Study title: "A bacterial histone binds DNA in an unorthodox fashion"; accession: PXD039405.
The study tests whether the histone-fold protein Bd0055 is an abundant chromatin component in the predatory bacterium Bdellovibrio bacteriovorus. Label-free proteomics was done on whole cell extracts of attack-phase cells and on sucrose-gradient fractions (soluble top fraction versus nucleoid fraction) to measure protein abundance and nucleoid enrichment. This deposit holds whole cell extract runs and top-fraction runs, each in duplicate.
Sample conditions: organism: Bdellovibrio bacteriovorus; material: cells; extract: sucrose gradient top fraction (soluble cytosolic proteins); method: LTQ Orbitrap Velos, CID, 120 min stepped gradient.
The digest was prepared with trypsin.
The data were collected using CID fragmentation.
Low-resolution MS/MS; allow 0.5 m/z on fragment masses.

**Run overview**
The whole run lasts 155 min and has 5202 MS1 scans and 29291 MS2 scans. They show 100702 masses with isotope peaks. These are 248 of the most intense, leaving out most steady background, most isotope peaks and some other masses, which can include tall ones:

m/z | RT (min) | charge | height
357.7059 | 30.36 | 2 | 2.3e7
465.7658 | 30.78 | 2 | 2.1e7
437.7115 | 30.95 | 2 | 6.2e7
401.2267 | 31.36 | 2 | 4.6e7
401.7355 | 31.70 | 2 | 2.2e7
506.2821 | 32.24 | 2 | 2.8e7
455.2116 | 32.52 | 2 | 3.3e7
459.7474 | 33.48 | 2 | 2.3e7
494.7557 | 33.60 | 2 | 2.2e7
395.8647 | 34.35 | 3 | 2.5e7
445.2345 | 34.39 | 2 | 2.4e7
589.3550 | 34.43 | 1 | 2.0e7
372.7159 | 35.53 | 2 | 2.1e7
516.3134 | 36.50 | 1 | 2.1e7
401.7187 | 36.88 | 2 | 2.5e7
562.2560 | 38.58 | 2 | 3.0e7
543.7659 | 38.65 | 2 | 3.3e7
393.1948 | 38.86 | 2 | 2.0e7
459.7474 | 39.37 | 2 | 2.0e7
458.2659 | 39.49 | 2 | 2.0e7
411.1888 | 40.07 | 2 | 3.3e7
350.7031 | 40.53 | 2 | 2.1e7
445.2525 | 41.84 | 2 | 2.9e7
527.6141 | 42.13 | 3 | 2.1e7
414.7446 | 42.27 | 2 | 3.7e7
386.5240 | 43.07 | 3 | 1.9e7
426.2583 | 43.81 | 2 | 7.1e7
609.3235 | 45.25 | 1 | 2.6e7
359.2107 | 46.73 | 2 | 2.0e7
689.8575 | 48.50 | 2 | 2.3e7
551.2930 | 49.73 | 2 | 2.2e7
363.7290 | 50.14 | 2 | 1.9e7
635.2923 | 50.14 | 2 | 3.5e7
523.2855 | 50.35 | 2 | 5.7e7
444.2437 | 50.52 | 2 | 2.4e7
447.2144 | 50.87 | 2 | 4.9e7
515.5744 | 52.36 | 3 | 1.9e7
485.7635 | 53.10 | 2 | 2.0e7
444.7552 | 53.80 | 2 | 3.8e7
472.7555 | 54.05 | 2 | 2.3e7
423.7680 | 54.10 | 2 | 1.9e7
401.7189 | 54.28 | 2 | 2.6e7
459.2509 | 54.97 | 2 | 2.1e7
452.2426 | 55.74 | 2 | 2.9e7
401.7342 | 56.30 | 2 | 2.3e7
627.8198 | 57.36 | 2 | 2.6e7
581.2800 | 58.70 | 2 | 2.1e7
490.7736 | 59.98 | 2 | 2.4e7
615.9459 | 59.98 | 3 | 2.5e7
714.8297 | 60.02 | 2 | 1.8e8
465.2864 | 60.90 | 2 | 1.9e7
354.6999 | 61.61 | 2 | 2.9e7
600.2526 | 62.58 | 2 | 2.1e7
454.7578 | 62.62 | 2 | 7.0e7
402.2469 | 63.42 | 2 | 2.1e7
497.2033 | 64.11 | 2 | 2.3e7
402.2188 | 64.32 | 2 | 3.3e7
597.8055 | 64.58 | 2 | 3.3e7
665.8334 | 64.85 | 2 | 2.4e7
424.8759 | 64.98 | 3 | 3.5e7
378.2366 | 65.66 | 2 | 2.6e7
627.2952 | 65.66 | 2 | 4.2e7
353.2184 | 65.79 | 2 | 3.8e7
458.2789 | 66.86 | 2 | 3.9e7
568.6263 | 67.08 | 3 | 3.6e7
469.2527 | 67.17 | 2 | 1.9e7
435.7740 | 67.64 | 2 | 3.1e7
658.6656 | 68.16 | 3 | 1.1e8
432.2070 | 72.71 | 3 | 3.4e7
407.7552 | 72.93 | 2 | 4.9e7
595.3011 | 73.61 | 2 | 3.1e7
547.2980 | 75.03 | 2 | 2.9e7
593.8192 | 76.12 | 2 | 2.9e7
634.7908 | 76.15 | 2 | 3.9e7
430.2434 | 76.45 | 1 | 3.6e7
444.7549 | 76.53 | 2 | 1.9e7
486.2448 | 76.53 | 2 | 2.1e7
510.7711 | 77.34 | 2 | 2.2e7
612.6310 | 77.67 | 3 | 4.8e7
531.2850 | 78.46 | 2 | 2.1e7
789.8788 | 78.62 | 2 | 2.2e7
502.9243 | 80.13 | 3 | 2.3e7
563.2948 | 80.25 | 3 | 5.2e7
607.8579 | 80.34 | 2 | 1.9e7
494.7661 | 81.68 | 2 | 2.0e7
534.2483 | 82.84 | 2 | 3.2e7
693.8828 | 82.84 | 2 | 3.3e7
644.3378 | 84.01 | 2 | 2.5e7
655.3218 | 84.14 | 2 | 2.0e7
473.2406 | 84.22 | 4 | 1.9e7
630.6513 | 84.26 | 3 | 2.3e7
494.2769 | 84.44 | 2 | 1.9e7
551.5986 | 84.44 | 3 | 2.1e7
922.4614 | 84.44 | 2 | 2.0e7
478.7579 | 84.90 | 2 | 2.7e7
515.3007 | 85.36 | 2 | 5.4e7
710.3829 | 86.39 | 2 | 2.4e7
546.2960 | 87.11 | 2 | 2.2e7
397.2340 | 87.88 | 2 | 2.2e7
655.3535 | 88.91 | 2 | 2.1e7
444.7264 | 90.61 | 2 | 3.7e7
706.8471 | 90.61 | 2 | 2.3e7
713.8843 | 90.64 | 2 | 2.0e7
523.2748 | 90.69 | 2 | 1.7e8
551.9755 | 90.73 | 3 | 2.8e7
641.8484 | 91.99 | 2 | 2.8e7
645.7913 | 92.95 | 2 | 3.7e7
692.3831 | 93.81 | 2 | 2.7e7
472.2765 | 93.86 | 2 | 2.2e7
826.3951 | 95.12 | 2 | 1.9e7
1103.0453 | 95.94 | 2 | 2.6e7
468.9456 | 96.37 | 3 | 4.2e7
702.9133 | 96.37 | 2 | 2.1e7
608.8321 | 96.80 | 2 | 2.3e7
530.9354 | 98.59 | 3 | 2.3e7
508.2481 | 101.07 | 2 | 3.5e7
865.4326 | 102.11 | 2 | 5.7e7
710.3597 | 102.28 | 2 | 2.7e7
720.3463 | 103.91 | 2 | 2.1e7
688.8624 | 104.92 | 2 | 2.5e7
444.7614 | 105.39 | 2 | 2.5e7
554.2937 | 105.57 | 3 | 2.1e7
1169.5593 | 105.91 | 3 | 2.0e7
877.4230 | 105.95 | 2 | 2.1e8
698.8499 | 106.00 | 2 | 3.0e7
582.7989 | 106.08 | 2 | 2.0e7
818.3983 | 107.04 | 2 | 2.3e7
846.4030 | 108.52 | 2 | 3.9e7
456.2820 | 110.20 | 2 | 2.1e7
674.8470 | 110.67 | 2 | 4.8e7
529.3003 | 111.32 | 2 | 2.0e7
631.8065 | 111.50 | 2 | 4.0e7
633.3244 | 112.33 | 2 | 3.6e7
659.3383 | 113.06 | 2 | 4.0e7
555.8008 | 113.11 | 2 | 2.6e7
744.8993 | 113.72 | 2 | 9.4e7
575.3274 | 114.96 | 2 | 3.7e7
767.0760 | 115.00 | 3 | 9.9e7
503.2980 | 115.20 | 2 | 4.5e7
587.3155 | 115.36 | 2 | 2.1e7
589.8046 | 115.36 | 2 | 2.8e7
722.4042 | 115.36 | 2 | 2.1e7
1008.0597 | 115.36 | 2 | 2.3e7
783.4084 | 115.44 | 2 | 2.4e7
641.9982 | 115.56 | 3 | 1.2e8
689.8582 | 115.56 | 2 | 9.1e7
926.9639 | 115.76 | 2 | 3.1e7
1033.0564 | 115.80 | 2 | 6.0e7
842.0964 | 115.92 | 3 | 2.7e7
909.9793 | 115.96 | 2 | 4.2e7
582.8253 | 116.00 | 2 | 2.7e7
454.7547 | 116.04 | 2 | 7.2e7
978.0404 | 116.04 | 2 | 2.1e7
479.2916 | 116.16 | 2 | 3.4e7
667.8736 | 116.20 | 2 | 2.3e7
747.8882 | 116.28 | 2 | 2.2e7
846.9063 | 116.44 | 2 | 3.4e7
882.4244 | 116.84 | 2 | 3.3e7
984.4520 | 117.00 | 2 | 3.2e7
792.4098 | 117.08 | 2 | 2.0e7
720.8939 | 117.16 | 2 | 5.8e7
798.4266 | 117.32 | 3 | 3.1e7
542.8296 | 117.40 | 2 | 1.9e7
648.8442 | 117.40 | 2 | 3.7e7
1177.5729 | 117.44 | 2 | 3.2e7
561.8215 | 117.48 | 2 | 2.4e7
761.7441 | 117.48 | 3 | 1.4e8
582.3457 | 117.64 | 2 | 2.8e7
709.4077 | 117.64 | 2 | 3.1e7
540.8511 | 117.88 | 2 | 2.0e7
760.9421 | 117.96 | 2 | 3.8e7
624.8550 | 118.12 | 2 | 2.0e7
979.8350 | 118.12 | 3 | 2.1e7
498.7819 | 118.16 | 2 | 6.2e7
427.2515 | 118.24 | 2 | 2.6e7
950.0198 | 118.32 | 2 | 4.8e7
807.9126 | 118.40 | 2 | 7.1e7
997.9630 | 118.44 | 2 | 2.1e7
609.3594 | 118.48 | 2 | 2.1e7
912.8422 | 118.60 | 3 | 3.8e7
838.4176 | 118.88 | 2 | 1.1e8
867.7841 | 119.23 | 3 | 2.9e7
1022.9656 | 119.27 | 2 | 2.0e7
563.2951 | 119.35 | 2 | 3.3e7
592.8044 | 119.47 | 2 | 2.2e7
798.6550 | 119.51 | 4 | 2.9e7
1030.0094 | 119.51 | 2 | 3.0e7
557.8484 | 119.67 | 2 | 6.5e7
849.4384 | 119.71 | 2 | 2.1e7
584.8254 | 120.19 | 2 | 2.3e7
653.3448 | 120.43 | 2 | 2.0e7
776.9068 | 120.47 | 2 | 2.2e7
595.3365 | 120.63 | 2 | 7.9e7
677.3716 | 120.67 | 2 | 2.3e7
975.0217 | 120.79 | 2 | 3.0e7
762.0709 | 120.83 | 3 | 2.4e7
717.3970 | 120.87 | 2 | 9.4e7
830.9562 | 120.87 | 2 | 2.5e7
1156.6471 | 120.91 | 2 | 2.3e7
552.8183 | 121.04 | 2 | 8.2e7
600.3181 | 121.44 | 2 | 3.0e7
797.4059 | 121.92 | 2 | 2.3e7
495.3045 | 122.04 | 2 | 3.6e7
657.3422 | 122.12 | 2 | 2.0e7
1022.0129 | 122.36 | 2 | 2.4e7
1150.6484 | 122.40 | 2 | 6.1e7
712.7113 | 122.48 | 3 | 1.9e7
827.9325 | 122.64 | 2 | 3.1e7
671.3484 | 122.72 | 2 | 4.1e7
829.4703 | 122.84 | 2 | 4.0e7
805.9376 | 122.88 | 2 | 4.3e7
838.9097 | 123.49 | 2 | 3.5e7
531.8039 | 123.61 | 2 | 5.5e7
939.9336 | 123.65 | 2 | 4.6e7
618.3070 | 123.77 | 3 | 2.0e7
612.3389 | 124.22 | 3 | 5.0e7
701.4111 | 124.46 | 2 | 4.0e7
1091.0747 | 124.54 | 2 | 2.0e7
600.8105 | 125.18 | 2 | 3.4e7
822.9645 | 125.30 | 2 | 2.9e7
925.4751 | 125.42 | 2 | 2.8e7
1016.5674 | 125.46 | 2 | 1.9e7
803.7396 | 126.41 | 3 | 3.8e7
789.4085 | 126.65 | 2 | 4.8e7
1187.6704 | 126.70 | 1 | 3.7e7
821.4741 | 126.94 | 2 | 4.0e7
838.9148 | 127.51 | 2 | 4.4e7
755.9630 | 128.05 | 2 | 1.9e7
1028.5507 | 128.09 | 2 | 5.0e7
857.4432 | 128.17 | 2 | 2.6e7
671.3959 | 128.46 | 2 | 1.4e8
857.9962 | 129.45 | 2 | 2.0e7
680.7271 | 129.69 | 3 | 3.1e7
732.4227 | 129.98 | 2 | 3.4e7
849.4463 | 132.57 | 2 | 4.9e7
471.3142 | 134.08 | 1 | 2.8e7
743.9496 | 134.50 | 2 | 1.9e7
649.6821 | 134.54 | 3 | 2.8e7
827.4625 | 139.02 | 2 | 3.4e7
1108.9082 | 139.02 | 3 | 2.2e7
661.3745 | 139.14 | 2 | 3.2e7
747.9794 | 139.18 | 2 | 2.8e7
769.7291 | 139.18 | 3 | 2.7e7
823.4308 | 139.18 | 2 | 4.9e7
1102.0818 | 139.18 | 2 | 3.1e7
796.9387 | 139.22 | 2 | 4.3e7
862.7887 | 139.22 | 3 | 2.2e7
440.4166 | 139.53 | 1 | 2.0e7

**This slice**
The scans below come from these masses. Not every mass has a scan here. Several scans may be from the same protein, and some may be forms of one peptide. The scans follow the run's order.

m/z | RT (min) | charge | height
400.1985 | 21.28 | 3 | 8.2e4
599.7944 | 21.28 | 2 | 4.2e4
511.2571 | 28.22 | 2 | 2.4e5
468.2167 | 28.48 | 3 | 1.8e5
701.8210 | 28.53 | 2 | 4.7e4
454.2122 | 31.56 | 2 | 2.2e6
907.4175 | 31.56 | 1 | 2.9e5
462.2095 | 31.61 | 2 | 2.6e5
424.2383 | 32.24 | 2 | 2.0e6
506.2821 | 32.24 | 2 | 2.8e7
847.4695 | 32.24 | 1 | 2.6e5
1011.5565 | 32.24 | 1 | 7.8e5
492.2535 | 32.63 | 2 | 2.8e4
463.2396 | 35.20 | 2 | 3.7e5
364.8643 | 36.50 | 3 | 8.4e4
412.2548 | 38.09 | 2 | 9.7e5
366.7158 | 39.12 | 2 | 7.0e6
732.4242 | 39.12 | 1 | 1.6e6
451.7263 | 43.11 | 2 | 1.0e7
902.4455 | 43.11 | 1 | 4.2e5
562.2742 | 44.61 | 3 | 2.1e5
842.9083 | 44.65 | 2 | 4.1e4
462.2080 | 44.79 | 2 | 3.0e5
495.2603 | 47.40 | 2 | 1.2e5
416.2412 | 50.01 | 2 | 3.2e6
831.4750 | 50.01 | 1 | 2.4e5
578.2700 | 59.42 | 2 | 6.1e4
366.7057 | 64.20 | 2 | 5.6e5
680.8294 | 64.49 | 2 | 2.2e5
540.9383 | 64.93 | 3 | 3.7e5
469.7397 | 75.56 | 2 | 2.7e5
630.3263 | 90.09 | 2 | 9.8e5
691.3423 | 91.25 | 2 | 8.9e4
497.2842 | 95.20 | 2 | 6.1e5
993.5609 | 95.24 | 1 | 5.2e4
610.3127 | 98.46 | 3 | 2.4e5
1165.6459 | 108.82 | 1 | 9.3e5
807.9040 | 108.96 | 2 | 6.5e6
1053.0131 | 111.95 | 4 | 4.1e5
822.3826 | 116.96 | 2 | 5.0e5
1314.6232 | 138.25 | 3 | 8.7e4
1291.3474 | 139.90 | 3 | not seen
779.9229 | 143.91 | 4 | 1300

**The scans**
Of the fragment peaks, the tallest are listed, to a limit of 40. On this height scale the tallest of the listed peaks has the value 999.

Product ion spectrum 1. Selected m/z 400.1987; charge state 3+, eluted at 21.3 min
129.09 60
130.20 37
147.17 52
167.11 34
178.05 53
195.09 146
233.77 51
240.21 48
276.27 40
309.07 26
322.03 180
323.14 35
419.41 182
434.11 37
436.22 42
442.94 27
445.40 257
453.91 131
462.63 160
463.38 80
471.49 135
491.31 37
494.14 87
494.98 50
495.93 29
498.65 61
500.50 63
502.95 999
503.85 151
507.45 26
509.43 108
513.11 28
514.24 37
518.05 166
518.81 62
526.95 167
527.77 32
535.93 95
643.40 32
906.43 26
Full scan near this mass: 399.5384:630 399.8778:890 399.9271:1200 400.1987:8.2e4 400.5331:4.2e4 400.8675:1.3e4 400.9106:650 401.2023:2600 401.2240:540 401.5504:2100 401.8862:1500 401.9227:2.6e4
Explained peaks: 147.17 [y1]; 167.11 [a2]; 195.09 [b2]; 233.77 [b4(2+)]; 419.41 [b7(2+)]; 445.40 [y7(2+)]; 453.91 [b8-H2O(2+)]; 462.63 [b8(2+)]; 491.31 [y4]; 494.14 [y8-H2O(2+) or y8-NH3(2+)]; 502.95 [y8(2+)]; 526.95 [b9(2+)]; 906.43 [b8-H2O]
What it could be:
- GHDRIEESQK (high)

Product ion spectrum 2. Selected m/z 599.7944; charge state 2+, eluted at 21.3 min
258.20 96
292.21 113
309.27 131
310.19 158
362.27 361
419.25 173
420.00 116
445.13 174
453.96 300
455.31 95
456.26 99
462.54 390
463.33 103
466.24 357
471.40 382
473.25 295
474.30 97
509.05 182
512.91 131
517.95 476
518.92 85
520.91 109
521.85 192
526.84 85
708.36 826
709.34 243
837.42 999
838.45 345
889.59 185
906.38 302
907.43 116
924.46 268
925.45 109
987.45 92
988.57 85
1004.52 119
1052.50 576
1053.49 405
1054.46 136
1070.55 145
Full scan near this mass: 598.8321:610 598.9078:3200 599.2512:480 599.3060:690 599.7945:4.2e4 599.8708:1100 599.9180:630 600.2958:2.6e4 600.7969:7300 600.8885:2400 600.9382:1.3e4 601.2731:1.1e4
Explained peaks: 258.20 [y2-NH3]; 292.21 [b3-H2O]; 310.19 [b3]; 362.27 [y3]; 419.25 [b7(2+)]; 466.24 [b4]; 473.25 [y4-H2O]; 526.84 [b9(2+)]; 708.36 [b6]; 709.34 [b6 13C]; 837.42 [b7]; 838.45 [b7 13C]; 889.59 [y7]; 906.38 [b8-H2O]; 924.46 [b8]; 925.45 [b8 13C]; 1004.52 [y8]; 1052.50 [b9]; 1053.49 [b9 13C]
What it could be:
- GHDRIEESQK (high)

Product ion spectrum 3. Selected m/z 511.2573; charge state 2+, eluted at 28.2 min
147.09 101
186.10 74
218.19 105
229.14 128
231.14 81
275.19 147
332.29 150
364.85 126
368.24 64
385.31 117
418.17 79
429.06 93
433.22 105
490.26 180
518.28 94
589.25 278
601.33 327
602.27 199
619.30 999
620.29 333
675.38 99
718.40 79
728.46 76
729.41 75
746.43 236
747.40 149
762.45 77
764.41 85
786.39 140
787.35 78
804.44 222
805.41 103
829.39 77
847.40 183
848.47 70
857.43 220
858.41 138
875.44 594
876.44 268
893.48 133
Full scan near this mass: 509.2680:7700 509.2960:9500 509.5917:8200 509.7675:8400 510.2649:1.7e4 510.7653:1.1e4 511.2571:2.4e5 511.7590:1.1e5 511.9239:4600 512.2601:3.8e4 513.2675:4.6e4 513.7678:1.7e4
Explained peaks: 147.09 [y1]; 218.19 [y2]; 275.19 [y3]; 332.29 [y4]; 433.22 [b3]; 518.28 [y6]; 589.25 [y7]; 601.33 [b5-H2O]; 619.30 [b5]; 620.29 [b5 13C]; 728.46 [y8-NH3]; 747.40 [b7]; 786.39 [b8-H2O]; 804.44 [b8]; 805.41 [b8 13C]; 847.40 [a9]; 857.43 [b9-H2O]; 875.44 [b9]; 876.44 [b9 13C]
What it could be:
- EFRADAGGAK (high)

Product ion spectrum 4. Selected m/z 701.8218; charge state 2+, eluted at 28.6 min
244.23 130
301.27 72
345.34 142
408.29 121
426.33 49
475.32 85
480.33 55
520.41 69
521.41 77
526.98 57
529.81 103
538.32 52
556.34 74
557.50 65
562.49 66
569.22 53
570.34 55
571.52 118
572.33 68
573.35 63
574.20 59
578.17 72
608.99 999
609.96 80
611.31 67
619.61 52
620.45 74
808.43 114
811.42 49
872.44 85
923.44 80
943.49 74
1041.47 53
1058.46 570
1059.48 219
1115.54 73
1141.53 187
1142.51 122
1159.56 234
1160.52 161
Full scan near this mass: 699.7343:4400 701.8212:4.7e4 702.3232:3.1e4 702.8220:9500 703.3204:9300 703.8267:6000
Explained peaks: 244.23 [y2]; 345.34 [y3]; 480.33 [b4]; 529.81 [b9(2+)]; 556.34 [y5-H2O]; 578.17 [b5-NH3]; 608.99 [y10(2+)]; 808.43 [y7]; 811.42 [b7-H2O]; 923.44 [y8]; 943.49 [b8]; 1041.47 [b9-NH3]; 1058.46 [b9]; 1059.48 [b9 13C]; 1141.53 [b10-H2O]; 1159.56 [b10]; 1160.52 [b10 13C]
What it could be:
- GEHRDFSNDTPK (fairly high)

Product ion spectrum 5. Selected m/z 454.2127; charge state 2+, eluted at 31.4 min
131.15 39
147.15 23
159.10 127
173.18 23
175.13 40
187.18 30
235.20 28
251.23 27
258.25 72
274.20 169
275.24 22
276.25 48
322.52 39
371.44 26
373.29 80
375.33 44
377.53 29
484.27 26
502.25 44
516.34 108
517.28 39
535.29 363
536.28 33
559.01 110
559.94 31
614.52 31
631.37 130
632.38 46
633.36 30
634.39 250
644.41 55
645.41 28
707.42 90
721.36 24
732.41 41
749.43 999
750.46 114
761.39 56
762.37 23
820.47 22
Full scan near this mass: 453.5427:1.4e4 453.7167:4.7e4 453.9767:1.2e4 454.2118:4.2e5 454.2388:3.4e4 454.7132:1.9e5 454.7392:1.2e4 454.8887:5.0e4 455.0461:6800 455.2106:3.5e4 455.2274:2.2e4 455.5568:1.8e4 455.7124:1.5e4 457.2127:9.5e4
Explained peaks: 131.15 [a2]; 147.15 [y1]; 159.10 [b2]; 258.25 [y2-NH3]; 274.20 [b3]; 275.24 [y2]; 373.29 [b4]; 375.33 [y6(2+)]; 484.27 [b5-H2O]; 502.25 [b5]; 535.29 [y4]; 536.28 [y4 13C]; 633.36 [b6]; 634.39 [y5]; 732.41 [y6-NH3]; 749.43 [y6]; 750.46 [y6 13C]; 761.39 [b7]; 762.37 [b7 13C]; 820.47 [y7]
What it could be:
- SADVEMQK (high)

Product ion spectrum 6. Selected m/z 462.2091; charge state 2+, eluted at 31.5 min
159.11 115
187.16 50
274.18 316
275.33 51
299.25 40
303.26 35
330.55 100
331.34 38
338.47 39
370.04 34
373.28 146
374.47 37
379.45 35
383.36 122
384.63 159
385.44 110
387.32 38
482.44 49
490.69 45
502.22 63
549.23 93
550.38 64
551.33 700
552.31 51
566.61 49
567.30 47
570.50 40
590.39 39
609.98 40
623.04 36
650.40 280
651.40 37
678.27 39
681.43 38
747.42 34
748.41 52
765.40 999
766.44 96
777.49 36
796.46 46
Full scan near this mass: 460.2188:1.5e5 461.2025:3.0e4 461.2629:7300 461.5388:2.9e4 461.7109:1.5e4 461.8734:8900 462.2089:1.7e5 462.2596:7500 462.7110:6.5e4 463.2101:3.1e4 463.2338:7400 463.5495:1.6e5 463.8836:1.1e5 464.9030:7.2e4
Compared with scan 5, the neutral mass is about 15.99 Da heavier. Shared peaks include that scan's b2, b3, b4 and b5. Moved by the same mass, divided by the ion's charge: scan 5's b7 to 777.49, y4 to 551.33, y5 to 650.40, y6 to 765.40, y6(2+) to 383.36.
Explained peaks: 159.11 [b2]; 274.18 [b3]; 373.28 [b4]; 374.47 [b4 13C]; 383.36 [y6(2+)]; 502.22 [b5]; 551.33 [y4]; 552.31 [y4 13C]; 650.40 [y5]; 651.40 [y5 13C]; 747.42 [y6-H2O]; 748.41 [y6-NH3]; 765.40 [y6]; 766.44 [y6 13C]; 777.49 [b7]
What it could be:
- SADVEM(+15.99)QK (high)

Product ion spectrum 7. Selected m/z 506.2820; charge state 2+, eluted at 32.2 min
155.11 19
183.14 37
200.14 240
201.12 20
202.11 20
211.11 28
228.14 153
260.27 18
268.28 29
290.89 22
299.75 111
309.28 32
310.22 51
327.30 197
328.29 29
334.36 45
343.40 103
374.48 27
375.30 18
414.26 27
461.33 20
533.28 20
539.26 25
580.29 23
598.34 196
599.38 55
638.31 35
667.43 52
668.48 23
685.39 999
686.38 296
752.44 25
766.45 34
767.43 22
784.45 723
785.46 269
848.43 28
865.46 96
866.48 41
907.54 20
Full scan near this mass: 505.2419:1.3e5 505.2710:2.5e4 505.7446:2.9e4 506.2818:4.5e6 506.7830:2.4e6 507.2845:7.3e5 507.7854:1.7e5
Explained peaks: 200.14 [a2]; 211.11 [b2-NH3]; 228.14 [b2]; 260.27 [y2]; 299.75 [y5(2+)]; 309.28 [b3-H2O]; 310.22 [b3-NH3]; 327.30 [b3]; 343.40 [y6(2+)]; 414.26 [b4]; 461.33 [y4]; 533.28 [b5-H2O]; 580.29 [y5-H2O]; 598.34 [y5]; 599.38 [y5 13C]; 638.31 [b6]; 667.43 [y6-H2O]; 668.48 [y6-H2O 13C]; 685.39 [y6]; 686.38 [y6 13C]; 752.44 [b7]; 766.45 [y7-H2O]; 784.45 [y7]; 785.46 [y7 13C]; 848.43 [b8-NH3]; 865.46 [b8]; 866.48 [b8 13C]
What it could be:
- NLVSHSNIK (high)

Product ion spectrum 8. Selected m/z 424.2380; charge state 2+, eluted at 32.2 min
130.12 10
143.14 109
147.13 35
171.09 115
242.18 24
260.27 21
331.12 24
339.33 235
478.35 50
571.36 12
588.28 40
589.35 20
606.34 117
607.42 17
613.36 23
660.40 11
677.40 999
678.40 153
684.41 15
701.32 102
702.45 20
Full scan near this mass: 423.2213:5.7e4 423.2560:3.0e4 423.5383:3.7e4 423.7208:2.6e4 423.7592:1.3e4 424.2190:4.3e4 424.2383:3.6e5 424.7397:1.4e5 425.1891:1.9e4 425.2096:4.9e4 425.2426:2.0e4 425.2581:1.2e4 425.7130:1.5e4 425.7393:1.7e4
Explained peaks: 130.12 [y1-NH3]; 143.14 [a2]; 147.13 [y1]; 171.09 [b2]; 260.27 [y2]; 331.12 [y3]; 339.33 [y6(2+)]; 478.35 [y4]; 588.28 [b6]; 606.34 [y5]; 607.42 [y5 13C]; 677.40 [y6]; 678.40 [y6 13C]; 701.32 [b7]; 702.45 [b7 13C]
What it could be:
- AVAQM(+15.99)ALK (high)

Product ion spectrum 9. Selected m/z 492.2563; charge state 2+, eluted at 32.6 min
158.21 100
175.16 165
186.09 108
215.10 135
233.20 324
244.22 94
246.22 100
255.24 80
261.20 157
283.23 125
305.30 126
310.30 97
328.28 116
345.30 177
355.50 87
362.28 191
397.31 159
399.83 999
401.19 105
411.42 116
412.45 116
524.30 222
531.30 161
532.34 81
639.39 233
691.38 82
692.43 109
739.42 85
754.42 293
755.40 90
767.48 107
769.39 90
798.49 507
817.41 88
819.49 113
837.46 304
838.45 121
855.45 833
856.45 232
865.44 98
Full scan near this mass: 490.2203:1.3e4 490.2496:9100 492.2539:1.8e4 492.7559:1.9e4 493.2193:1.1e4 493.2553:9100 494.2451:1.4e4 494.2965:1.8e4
Explained peaks: 310.30 [y2]; 328.28 [b3-NH3]; 345.30 [b3]; 411.42 [y3]; 524.30 [y4]; 639.39 [y5]; 754.42 [y6]; 755.40 [y6 13C]; 819.49 [b7-H2O]; 837.46 [b7]; 855.45 [y7]; 856.45 [y7 13C]
What it could be:
- KTDDLTYK (high)

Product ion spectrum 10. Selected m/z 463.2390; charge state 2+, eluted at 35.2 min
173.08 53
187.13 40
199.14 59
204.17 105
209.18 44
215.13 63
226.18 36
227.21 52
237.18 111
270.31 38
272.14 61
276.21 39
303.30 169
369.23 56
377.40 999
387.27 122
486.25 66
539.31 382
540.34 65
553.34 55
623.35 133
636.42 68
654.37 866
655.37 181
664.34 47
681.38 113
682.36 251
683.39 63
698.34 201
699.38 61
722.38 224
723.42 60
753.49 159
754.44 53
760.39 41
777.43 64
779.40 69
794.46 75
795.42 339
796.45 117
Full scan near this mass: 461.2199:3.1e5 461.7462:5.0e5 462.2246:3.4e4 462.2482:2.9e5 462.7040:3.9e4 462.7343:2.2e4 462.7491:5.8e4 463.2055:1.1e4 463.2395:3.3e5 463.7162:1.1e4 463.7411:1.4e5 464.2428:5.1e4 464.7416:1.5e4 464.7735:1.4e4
Explained peaks: 173.08 [b2]; 187.13 [y2-NH3]; 204.17 [y2]; 270.31 [y5(2+)]; 272.14 [b3]; 303.30 [y3]; 369.23 [b4-H2O]; 377.40 [y7(2+)]; 387.27 [b4]; 486.25 [b5]; 539.31 [y5]; 540.34 [y5 13C]; 623.35 [b6]; 636.42 [y6-H2O]; 654.37 [y6]; 655.37 [y6 13C]; 722.38 [b7]; 723.42 [b7 13C]; 753.49 [y7]; 754.44 [y7 13C]; 779.40 [b8]
What it could be:
- GDVDVHVGK (high)

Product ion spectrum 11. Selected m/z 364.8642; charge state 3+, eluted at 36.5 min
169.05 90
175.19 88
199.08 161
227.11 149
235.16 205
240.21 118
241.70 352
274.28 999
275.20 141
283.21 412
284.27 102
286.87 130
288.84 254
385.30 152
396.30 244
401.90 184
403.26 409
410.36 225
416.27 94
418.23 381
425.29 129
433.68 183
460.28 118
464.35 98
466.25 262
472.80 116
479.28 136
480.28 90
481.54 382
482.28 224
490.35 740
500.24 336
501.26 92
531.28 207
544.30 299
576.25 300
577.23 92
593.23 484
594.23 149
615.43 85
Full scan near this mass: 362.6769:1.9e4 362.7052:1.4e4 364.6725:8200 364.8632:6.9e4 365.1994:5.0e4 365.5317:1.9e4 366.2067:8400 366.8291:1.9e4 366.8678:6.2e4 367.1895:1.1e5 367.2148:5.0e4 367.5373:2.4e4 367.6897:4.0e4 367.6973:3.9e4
Explained peaks: 175.19 [y1]; 227.11 [b2]; 240.21 [b4(2+)]; 274.28 [y2]; 403.26 [y3]; 410.36 [b7(2+)]; 433.68 [y7(2+)]; 479.28 [b4]; 490.35 [y8(2+)]; 500.24 [y4]; 501.26 [y4 13C]; 593.23 [b5]; 594.23 [b5 13C]
What it could be:
- ILHDNPEVR (high)

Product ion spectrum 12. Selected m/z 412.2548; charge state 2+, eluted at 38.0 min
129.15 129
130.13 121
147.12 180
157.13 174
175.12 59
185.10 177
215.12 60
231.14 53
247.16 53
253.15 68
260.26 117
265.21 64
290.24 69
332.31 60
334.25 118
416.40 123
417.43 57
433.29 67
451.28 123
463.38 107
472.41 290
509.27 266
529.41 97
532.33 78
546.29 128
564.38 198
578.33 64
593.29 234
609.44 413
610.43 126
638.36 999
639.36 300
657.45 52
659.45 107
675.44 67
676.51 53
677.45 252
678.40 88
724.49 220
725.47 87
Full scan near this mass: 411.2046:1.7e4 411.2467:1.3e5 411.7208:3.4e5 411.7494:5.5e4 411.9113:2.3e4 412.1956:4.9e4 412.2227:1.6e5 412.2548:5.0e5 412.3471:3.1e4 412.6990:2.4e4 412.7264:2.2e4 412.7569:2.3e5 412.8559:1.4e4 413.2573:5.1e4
Explained peaks: 129.15 [y1-H2O]; 147.12 [y1]; 215.12 [b2]; 260.26 [y2]; 334.25 [b3-H2O]; 433.29 [b4-H2O]; 451.28 [b4]; 472.41 [y4]; 546.29 [b5-H2O]; 564.38 [b5]; 609.44 [y5]; 610.43 [y5 13C]; 659.45 [b6-H2O]; 677.45 [b6]; 678.40 [b6 13C]; 724.49 [y6]; 725.47 [y6 13C]
What it could be:
- VDHVILK (high)

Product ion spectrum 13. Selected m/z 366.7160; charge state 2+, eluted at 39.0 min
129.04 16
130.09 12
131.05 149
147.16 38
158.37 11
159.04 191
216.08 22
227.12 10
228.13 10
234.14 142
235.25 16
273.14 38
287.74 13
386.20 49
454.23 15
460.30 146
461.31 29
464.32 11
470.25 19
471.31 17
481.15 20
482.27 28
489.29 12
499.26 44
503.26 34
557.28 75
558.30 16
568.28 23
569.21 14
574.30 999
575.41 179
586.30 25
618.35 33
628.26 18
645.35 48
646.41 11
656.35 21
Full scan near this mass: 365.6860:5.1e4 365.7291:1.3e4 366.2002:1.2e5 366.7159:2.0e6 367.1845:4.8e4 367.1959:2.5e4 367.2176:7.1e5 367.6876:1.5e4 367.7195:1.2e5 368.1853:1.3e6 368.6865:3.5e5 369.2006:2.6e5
Explained peaks: 131.05 [a2]; 147.16 [y1]; 159.04 [b2]; 216.08 [y2-H2O]; 234.14 [y2]; 273.14 [b3]; 386.20 [b4]; 460.30 [y4]; 461.31 [y4 13C]; 482.27 [b5-NH3]; 499.26 [b5]; 557.28 [y5-NH3]; 558.30 [y5-NH3 13C]; 568.28 [b6-H2O]; 574.30 [y5]; 575.41 [y5 13C]; 586.30 [b6]; 645.35 [y6]; 646.41 [y6 13C]
What it could be:
- SANLLSK (high)

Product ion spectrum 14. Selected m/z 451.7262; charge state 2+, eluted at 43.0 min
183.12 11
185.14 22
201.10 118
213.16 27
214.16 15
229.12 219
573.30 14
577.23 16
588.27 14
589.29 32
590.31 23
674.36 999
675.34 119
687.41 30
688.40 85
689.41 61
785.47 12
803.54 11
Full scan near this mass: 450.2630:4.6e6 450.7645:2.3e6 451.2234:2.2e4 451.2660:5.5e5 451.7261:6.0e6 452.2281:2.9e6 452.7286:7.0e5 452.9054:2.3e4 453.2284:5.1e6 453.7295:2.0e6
Explained peaks: 201.10 [a2]; 229.12 [b2]; 674.36 [y6]; 675.34 [y6 13C]
What it could be:
- VEPDDLSK (fairly high)

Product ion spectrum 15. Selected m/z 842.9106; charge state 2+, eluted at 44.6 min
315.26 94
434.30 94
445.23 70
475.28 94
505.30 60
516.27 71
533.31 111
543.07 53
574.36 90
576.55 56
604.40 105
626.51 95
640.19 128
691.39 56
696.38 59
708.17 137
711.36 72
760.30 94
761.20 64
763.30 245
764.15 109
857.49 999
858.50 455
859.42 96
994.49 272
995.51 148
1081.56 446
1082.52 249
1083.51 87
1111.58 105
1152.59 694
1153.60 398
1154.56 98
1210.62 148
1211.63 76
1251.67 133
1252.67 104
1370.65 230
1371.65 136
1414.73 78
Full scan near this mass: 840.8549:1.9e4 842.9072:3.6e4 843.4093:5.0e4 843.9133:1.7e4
Explained peaks: 315.26 [y3]; 434.30 [b4]; 475.28 [y4]; 505.30 [a5]; 516.27 [b5-NH3]; 533.31 [b5]; 574.36 [y5]; 604.40 [b6]; 626.51 [y12(2+)]; 691.39 [b7]; 708.17 [y13(2+)]; 760.30 [y7]; 857.49 [y8]; 858.50 [y8 13C]; 994.49 [y9]; 995.51 [y9 13C]; 1081.56 [y10]; 1082.52 [y10 13C]; 1111.58 [b11]; 1152.59 [y11]; 1153.60 [y11 13C]; 1210.62 [b12]; 1211.63 [b12 13C]; 1251.67 [y12]; 1252.67 [y12 13C]; 1370.65 [b13]; 1371.65 [b13 13C]; 1414.73 [y13]
What it could be:
- AAQYVASHPGEVC(+57.02)PAK (high)

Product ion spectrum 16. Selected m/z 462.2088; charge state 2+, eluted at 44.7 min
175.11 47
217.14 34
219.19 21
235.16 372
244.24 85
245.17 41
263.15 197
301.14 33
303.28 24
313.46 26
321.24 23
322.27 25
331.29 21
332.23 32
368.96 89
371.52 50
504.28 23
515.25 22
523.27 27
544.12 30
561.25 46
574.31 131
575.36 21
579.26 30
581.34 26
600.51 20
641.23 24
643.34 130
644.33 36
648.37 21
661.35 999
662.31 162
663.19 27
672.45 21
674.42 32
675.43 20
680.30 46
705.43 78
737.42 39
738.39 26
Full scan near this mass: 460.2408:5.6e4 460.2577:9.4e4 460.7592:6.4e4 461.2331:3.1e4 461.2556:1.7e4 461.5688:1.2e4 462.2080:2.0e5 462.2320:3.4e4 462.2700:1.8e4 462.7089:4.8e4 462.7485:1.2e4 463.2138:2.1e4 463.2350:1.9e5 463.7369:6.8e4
Relative to scan 4, the neutral mass is about 479.23 Da lighter. The peaks in common include scan 4's y2. Shifted by that mass: that scan's b9 to 579.26 (b5 here), b10 to 680.30 (b6 here).
Explained peaks: 235.16 [a2]; 244.24 [y2]; 263.15 [b2]; 332.23 [b3-H2O]; 561.25 [b5-H2O]; 574.31 [y5]; 575.36 [y5 13C]; 579.26 [b5]; 643.34 [y6-H2O]; 661.35 [y6]; 680.30 [b6]
What it could be:
- DFSNDTPK (fairly high)

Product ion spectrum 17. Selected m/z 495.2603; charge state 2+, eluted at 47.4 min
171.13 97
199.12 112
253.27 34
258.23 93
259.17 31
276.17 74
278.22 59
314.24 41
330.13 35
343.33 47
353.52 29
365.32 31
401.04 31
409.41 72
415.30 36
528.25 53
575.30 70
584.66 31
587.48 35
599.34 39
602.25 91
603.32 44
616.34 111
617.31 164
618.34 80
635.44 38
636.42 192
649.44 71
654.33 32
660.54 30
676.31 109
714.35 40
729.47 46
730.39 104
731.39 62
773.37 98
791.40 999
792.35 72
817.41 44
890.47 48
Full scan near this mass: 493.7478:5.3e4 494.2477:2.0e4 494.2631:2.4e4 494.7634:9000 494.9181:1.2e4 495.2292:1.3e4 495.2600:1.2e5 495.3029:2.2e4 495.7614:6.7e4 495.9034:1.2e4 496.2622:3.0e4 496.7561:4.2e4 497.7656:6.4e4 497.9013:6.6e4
Explained peaks: 171.13 [a2]; 199.12 [b2]; 258.23 [y2-H2O]; 276.17 [y2]; 314.24 [b3]; 415.30 [b4]; 528.25 [b5]; 575.30 [y5]; 599.34 [b6]; 676.31 [y6]; 714.35 [b7]; 773.37 [y7-H2O]; 791.40 [y7]; 792.35 [y7 13C]; 890.47 [y8]
What it could be:
- VVDTLADEK (high)

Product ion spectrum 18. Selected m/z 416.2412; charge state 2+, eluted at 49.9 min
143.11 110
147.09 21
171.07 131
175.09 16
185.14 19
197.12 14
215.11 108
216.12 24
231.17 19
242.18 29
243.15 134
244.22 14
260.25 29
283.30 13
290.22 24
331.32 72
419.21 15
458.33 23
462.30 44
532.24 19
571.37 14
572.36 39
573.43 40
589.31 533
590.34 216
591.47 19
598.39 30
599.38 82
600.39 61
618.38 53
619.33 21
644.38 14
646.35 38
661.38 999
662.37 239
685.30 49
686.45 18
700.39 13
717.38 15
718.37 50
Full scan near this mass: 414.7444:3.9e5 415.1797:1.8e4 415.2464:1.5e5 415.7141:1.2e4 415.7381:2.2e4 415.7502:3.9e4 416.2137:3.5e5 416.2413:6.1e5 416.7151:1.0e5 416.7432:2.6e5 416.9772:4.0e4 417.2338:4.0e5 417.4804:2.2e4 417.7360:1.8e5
Compared with scan 8, the neutral mass is about 15.99 Da lighter. Shared peaks include that scan's b2, y1 and y2. Shifted by that mass: that scan's b7 to 685.30, y4 to 462.30, y5 to 590.34, y6 to 661.38.
Explained peaks: 143.11 [a2]; 147.09 [y1]; 171.07 [b2]; 243.15 [y2-NH3]; 260.25 [y2]; 462.30 [y4]; 590.34 [y5]; 591.47 [y5 13C]; 661.38 [y6]; 662.37 [y6 13C]; 685.30 [b7]; 686.45 [b7 13C]
What it could be:
- AVAQMALK (high)

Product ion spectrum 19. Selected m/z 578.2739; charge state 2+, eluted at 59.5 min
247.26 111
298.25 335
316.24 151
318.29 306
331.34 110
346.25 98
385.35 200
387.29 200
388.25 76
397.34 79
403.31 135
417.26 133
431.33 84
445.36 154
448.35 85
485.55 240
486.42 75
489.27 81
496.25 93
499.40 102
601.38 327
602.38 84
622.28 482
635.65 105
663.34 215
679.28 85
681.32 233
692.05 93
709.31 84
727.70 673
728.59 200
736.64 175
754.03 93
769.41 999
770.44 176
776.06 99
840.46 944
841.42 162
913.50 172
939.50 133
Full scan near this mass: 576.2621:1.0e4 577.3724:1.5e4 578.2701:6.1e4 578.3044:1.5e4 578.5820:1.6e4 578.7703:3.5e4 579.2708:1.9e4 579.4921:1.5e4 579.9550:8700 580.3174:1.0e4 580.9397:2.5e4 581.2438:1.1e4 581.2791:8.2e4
Explained peaks: 298.25 [b3-H2O]; 316.24 [b3]; 385.35 [y7(2+)]; 387.29 [b4]; 622.28 [y6]; 663.34 [b6-H2O]; 681.32 [b6]; 769.41 [y7]; 770.44 [y7 13C]; 840.46 [y8]; 841.42 [y8 13C]; 939.50 [y9]
What it could be:
- DTVAFM(+15.99)PSSGK (medium)

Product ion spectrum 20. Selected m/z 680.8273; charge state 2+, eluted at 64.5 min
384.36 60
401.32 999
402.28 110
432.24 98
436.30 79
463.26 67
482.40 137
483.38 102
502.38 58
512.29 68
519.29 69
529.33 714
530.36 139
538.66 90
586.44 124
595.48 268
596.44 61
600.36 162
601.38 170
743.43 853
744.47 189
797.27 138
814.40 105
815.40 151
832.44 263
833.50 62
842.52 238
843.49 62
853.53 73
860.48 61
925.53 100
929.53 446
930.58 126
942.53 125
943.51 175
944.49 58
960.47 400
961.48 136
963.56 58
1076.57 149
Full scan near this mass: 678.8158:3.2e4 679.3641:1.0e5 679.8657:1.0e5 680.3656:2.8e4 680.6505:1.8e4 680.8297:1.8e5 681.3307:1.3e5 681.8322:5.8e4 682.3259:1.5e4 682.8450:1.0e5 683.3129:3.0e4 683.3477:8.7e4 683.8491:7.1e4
Explained peaks: 384.36 [y3-NH3]; 401.32 [y3]; 402.28 [y3 13C]; 432.24 [b4]; 502.38 [b5-NH3]; 512.29 [y4-NH3]; 519.29 [b5]; 529.33 [y4]; 530.36 [y4 13C]; 586.44 [y10-H2O(2+)]; 595.48 [y10(2+)]; 600.36 [b6-H2O]; 601.38 [b6-NH3]; 743.43 [y6]; 744.47 [y6 13C]; 814.40 [b8-H2O]; 815.40 [b8-NH3]; 832.44 [b8]; 833.50 [b8 13C]; 842.52 [y7]; 843.49 [y7 13C]; 929.53 [y8]; 930.58 [y8 13C]; 942.53 [b9-H2O]; 943.51 [b9-NH3]; 944.49 [b9-NH3 13C]; 960.47 [b9]; 961.48 [b9 13C]; 1076.57 [y9]
What it could be:
- GNLM(+15.99)SVDVQPER (high)

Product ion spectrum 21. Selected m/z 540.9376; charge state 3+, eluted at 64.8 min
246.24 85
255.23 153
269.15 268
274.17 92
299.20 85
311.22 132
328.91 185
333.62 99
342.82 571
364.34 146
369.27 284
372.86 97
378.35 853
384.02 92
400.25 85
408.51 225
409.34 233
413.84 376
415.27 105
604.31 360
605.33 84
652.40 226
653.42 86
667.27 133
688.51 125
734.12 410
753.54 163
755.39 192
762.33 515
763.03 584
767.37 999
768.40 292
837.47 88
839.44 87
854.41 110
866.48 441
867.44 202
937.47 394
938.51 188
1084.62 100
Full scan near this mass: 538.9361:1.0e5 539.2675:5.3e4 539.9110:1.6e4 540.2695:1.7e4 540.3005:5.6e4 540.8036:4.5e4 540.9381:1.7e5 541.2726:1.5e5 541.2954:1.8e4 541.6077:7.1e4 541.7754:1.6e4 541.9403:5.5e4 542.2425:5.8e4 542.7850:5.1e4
Explained peaks: 246.24 [y2]; 342.82 [b7(2+)]; 369.27 [b8-H2O(2+)]; 378.35 [b8(2+)]; 652.40 [y13(2+)]; 688.51 [b14(2+)]; 755.39 [b8]; 767.37 [y7]; 768.40 [y7 13C]; 854.41 [b9]; 866.48 [y8]; 867.44 [y8 13C]; 937.47 [y9]; 938.51 [y9 13C]; 1084.62 [b11-H2O]
What it could be:
- MEGAPVVAVM(+15.99)TDASVK (fairly high)
- PGSASHFAVYETQVK (very low)

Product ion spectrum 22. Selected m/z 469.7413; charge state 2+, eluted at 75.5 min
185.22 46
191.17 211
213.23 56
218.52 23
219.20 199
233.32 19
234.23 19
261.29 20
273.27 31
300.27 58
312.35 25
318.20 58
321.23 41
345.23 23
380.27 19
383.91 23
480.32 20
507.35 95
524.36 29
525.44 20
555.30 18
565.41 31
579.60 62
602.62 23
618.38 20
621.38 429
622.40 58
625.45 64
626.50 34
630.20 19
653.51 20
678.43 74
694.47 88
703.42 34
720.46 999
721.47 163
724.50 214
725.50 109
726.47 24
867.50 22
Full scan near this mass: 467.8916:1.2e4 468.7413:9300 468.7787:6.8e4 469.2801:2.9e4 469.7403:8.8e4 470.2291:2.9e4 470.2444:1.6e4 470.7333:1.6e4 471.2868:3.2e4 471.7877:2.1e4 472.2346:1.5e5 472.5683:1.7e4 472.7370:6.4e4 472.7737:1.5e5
Explained peaks: 191.17 [a2]; 219.20 [b2]; 234.23 [y2]; 300.27 [b3-H2O]; 318.20 [b3]; 321.23 [y3]; 507.35 [y4]; 618.38 [b5]; 621.38 [y5]; 622.40 [y5 13C]; 703.42 [y6-NH3]; 720.46 [y6]; 721.47 [y6 13C]; 867.50 [y7]
What it could be:
- AFVNWSSK (high)

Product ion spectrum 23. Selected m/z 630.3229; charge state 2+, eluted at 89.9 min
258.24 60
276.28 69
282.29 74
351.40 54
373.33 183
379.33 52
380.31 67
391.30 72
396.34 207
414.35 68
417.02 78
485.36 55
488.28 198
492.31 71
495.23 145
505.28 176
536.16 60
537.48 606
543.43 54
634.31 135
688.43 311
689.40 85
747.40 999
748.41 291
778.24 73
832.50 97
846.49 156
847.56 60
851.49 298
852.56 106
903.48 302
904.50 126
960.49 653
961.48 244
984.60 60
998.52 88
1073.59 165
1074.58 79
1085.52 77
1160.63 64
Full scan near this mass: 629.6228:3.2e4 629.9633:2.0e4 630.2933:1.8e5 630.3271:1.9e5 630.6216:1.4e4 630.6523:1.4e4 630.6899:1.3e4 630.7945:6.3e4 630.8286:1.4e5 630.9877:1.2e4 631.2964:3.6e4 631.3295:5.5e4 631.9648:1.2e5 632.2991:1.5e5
Explained peaks: 258.24 [y2-H2O]; 276.28 [y2]; 282.29 [b3-H2O]; 391.30 [y3]; 396.34 [b5-H2O]; 414.35 [b5]; 485.36 [a6]; 488.28 [y4-NH3]; 495.23 [b6-H2O]; 505.28 [y4]; 537.48 [y10(2+)]; 634.31 [y5]; 747.40 [y6]; 748.41 [y6 13C]; 846.49 [y7]; 847.56 [y7 13C]; 851.49 [b9-H2O]; 852.56 [b9-H2O 13C]; 903.48 [y8]; 904.50 [y8 13C]; 960.49 [y9]; 961.48 [y9 13C]; 984.60 [b10]; 1073.59 [y10]; 1074.58 [y10 13C]; 1085.52 [a11]; 1160.63 [y11]
What it could be:
- VSLGGVLENDEK (fairly high)

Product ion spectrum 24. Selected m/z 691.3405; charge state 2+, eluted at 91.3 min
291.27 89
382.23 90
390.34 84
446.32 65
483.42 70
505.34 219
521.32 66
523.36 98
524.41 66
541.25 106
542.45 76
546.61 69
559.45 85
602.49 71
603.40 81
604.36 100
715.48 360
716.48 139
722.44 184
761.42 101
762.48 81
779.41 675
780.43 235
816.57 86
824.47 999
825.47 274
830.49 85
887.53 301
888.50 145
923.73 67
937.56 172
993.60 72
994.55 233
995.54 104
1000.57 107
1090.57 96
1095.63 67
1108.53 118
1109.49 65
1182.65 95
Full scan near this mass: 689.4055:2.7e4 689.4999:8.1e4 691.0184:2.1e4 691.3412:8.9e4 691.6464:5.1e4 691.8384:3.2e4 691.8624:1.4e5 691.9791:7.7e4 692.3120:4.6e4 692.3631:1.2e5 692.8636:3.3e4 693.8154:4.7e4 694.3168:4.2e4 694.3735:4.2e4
Explained peaks: 382.23 [b3]; 715.48 [y7]; 716.48 [y7 13C]; 830.49 [y8]; 887.53 [y9]; 888.50 [y9 13C]; 993.60 [b10]; 1000.57 [y10]
What it could be:
- YAM(+15.99)IGDPTGALTR (medium)

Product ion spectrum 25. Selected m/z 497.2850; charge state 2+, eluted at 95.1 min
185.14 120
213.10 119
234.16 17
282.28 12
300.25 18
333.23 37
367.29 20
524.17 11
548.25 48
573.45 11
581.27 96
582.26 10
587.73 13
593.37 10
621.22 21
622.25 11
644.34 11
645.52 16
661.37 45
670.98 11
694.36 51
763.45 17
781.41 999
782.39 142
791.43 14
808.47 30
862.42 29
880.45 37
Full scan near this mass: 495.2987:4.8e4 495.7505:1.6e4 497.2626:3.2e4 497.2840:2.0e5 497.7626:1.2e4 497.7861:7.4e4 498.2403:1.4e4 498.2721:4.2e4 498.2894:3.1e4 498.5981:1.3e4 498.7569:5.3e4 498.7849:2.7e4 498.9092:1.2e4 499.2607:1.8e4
Explained peaks: 185.14 [a2]; 213.10 [b2]; 694.36 [y6]; 781.41 [y7]; 782.39 [y7 13C]; 862.42 [y8-H2O]; 880.45 [y8]
What it could be:
- IVSVTEAFK (fairly high)

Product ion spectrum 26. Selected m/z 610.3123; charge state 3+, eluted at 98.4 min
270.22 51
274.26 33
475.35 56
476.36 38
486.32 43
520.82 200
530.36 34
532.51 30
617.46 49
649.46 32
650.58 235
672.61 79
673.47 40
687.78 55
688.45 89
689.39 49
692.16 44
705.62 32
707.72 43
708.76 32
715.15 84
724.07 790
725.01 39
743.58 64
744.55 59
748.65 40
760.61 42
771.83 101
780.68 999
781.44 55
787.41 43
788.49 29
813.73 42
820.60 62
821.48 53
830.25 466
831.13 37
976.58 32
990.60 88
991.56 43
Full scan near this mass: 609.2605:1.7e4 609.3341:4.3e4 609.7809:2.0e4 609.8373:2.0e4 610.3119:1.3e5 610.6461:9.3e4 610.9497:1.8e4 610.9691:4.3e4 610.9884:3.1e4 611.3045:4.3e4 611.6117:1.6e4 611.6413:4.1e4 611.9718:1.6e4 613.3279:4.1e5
Explained peaks: 270.22 [b3]; 520.82 [y13(3+)]; 530.36 [b5]; 617.46 [b6]; 650.58 [y11(2+)]; 688.45 [y5-NH3]; 689.39 [y5-NH3 13C]; 715.15 [y12-H2O(2+) or y12-NH3(2+)]; 724.07 [y12(2+)]; 771.83 [y13-NH3(2+) or y13-H2O(2+)]; 780.68 [y13(2+)]; 830.25 [y14(2+)]
What it could be:
- GLVIM(+15.99)SGTLVHQDEWK (fairly high)

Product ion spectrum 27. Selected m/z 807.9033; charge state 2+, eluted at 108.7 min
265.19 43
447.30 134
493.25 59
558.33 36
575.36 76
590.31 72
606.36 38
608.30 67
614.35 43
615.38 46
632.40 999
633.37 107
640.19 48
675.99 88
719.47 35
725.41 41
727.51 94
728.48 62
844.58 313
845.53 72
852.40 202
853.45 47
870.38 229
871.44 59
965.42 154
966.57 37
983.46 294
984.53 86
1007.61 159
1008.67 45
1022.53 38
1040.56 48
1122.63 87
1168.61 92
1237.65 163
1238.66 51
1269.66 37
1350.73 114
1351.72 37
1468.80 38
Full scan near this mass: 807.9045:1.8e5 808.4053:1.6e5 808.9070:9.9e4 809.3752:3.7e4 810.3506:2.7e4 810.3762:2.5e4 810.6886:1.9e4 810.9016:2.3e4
Explained peaks: 265.19 [b2]; 447.30 [y4]; 493.25 [b4]; 558.33 [y5-NH3]; 575.36 [y5]; 590.31 [b5-H2O]; 608.30 [b5]; 614.35 [y6-H2O]; 615.38 [y6-NH3]; 632.40 [y6]; 633.37 [y6 13C]; 675.99 [y12(2+)]; 727.51 [y7-H2O]; 844.58 [y8]; 845.53 [y8 13C]; 852.40 [b7-H2O]; 870.38 [b7]; 871.44 [b7 13C]; 965.42 [b8-H2O]; 966.57 [b8-H2O 13C]; 983.46 [b8]; 984.53 [b8 13C]; 1007.61 [y9]; 1008.67 [y9 13C]; 1022.53 [b9-H2O]; 1040.56 [b9]; 1122.63 [y10]; 1168.61 [b10]; 1237.65 [y11]; 1238.66 [y11 13C]; 1269.66 [b11]; 1350.73 [y12]; 1351.72 [y12 13C]; 1468.80 [b13]
What it could be:
- TYLDDYVIGQTQAK (high)

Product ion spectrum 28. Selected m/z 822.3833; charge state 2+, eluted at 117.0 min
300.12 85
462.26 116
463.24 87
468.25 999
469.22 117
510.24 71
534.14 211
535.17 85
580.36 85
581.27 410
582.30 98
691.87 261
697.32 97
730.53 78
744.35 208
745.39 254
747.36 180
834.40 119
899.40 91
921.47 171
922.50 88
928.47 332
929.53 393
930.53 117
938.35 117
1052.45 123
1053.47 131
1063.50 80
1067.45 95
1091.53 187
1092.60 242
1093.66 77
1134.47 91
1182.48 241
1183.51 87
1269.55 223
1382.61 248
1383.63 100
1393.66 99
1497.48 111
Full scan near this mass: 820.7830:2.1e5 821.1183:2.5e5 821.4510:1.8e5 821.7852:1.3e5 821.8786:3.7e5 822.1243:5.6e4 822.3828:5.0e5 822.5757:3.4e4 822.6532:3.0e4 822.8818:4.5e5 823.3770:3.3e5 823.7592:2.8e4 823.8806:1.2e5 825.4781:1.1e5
Explained peaks: none made
What it could be: no reliable match

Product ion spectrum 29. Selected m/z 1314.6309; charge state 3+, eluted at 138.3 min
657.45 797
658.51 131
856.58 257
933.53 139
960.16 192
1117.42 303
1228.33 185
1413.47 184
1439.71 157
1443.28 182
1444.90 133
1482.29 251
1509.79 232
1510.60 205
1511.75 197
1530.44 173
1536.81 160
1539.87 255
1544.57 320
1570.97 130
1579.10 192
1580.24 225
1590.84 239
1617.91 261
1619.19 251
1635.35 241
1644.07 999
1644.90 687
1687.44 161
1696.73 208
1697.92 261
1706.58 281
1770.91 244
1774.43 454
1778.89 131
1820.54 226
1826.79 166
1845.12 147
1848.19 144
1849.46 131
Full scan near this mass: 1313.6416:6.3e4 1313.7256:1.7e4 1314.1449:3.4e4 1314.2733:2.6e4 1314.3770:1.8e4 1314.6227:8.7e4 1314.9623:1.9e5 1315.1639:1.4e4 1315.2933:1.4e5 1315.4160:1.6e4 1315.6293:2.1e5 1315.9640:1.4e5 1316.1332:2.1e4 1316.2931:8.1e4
Explained peaks: none made
What it could be: not identified

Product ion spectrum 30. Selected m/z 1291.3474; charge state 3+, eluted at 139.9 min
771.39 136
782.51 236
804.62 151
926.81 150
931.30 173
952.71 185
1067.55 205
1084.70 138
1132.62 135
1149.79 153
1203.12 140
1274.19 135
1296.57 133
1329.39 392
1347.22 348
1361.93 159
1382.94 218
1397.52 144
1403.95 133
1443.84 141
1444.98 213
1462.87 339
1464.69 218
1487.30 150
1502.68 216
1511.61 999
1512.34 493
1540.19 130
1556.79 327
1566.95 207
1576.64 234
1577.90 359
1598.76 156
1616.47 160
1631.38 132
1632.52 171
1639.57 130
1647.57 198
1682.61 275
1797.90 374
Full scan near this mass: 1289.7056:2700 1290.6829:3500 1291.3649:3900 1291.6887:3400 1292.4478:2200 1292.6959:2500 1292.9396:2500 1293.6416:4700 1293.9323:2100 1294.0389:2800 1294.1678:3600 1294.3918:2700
Explained peaks: none made
What it could be: no confident match

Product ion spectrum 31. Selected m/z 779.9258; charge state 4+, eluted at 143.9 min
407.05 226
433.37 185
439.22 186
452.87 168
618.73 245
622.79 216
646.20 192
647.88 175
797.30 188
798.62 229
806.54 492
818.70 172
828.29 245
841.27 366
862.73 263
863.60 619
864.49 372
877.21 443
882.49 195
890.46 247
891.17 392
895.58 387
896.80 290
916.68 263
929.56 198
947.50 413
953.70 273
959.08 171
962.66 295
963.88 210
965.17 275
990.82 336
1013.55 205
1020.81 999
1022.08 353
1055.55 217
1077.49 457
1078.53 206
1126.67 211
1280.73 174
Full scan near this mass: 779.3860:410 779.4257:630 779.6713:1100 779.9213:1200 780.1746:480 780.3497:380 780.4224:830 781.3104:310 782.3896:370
Explained peaks: 618.73 [b10(2+)]; 806.54 [y8]; 863.60 [y9]; 864.49 [y9 13C]; 890.46 [b15(2+)]; 895.58 [b7]; 962.66 [y10]; 1020.81 [b17(2+)]; 1077.49 [b18(2+)]; 1126.67 [b19(2+)]
What it could be:
- KHPQQEFIQVDTTNILFIVGGAFVGLDK via the M+2 peak (low)
- KHPQQEFIQVDTTN(+0.98)ILFIVGGAFVGLDK via the M+1 peak (very low)
- KHPQQEFIQ(+0.98)VDTTNILFIVGGAFVGLDK via the M+1 peak (very low)
- KHPQQ(+0.98)EFIQVDTTNILFIVGGAFVGLDK via the M+1 peak (very low)

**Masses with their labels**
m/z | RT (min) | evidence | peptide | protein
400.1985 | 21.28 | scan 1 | GHDRIEESQK | dnaX
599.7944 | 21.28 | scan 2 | GHDRIEESQK | dnaX
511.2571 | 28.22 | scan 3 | EFRADAGGAK | htpX
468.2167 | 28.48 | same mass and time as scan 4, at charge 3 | GEHRDFSNDTPK | estA
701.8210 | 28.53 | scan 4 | GEHRDFSNDTPK | estA
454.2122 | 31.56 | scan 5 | SADVEMQK | clpX
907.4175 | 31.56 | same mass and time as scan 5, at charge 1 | SADVEMQK | clpX
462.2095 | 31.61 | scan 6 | SADVEM(+15.99)QK | clpX
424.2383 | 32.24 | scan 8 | AVAQM(+15.99)ALK | clpX
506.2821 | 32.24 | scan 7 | NLVSHSNIK | rpmB
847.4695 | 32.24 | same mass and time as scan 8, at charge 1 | AVAQM(+15.99)ALK | clpX
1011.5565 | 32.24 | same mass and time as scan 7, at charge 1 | NLVSHSNIK | rpmB
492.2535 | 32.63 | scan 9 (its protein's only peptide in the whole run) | KTDDLTYK | uppP (rests on one peptide)
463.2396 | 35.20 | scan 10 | GDVDVHVGK | Type II secretion system protein GspN (Q6MMP3)
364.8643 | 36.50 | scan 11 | ILHDNPEVR | nolG
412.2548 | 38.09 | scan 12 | VDHVILK | Uncharacterized protein (Q6MJS3)
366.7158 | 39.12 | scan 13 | SANLLSK | clpX
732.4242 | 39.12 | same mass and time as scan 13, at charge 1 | SANLLSK | clpX
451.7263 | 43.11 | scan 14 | VEPDDLSK | clpX
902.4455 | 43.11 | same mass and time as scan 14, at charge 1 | VEPDDLSK | clpX
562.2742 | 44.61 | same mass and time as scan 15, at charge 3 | AAQYVASHPGEVC(+57.02)PAK | ahpC
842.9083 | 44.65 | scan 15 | AAQYVASHPGEVC(+57.02)PAK | ahpC
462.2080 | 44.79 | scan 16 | DFSNDTPK | estA
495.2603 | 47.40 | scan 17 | VVDTLADEK | nolG
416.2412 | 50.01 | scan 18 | AVAQMALK | clpX
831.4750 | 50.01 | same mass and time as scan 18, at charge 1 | AVAQMALK | clpX
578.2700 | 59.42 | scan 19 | DTVAFM(+15.99)PSSGK (uncertain) | dnaX, if the peptide is right
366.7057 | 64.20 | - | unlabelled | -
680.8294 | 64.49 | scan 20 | GNLM(+15.99)SVDVQPER | Uncharacterized protein (Q6MJS3)
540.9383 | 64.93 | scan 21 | MEGAPVVAVM(+15.99)TDASVK | nolG
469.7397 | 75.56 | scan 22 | AFVNWSSK | Uncharacterized protein (Q6MJS3)
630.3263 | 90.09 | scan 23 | VSLGGVLENDEK | Uncharacterized protein (Q6MJS3)
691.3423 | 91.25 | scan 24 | YAM(+15.99)IGDPTGALTR (uncertain) | ahpC, if the peptide is right
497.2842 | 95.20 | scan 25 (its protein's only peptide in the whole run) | IVSVTEAFK | Lipoprotein (A0A1Z3NCI5) (rests on one peptide)
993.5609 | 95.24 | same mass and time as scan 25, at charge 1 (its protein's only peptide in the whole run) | IVSVTEAFK | Lipoprotein (A0A1Z3NCI5) (rests on one peptide)
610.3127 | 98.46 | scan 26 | GLVIM(+15.99)SGTLVHQDEWK | estA
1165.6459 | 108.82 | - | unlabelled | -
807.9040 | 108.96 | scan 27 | TYLDDYVIGQTQAK | clpX
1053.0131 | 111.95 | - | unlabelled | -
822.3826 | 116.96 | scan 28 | unlabelled | -
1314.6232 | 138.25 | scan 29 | unlabelled | -
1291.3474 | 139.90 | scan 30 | unlabelled | -
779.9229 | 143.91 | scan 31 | KHPQQEFIQVDTTNILFIVGGAFVGLDK via the M+2 peak (only a guess) | clpX, if the peptide is right

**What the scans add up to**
- Scans 4, 16 and 26: 3 peptides of Serine esterase, putative (estA, Q6MIF3). These scans cover residues 84-95 and 143-158 of its 226 residues.
- Scans 5, 6, 8, 13, 14, 18 and 27: 5 peptides of ATP-dependent Clp protease ATP-binding subunit ClpX (clpX, Q6MH12). These scans cover residues 69-82, 105-112, 282-296 and 356-363 of its 431 residues. Scan 31 may belong here too.
- Scans 11, 17 and 21: 3 peptides of Efflux transporter (nolG, Q6MIU0). These scans cover residues 262-270, 314-329 and 602-610 of its 1070 residues.
- Scans 12, 20, 22 and 23: 4 peptides of Uncharacterized protein (Bd2696, Q6MJS3). These scans cover residues 5-11, 18-29, 59-66 and 143-154 of its 163 residues.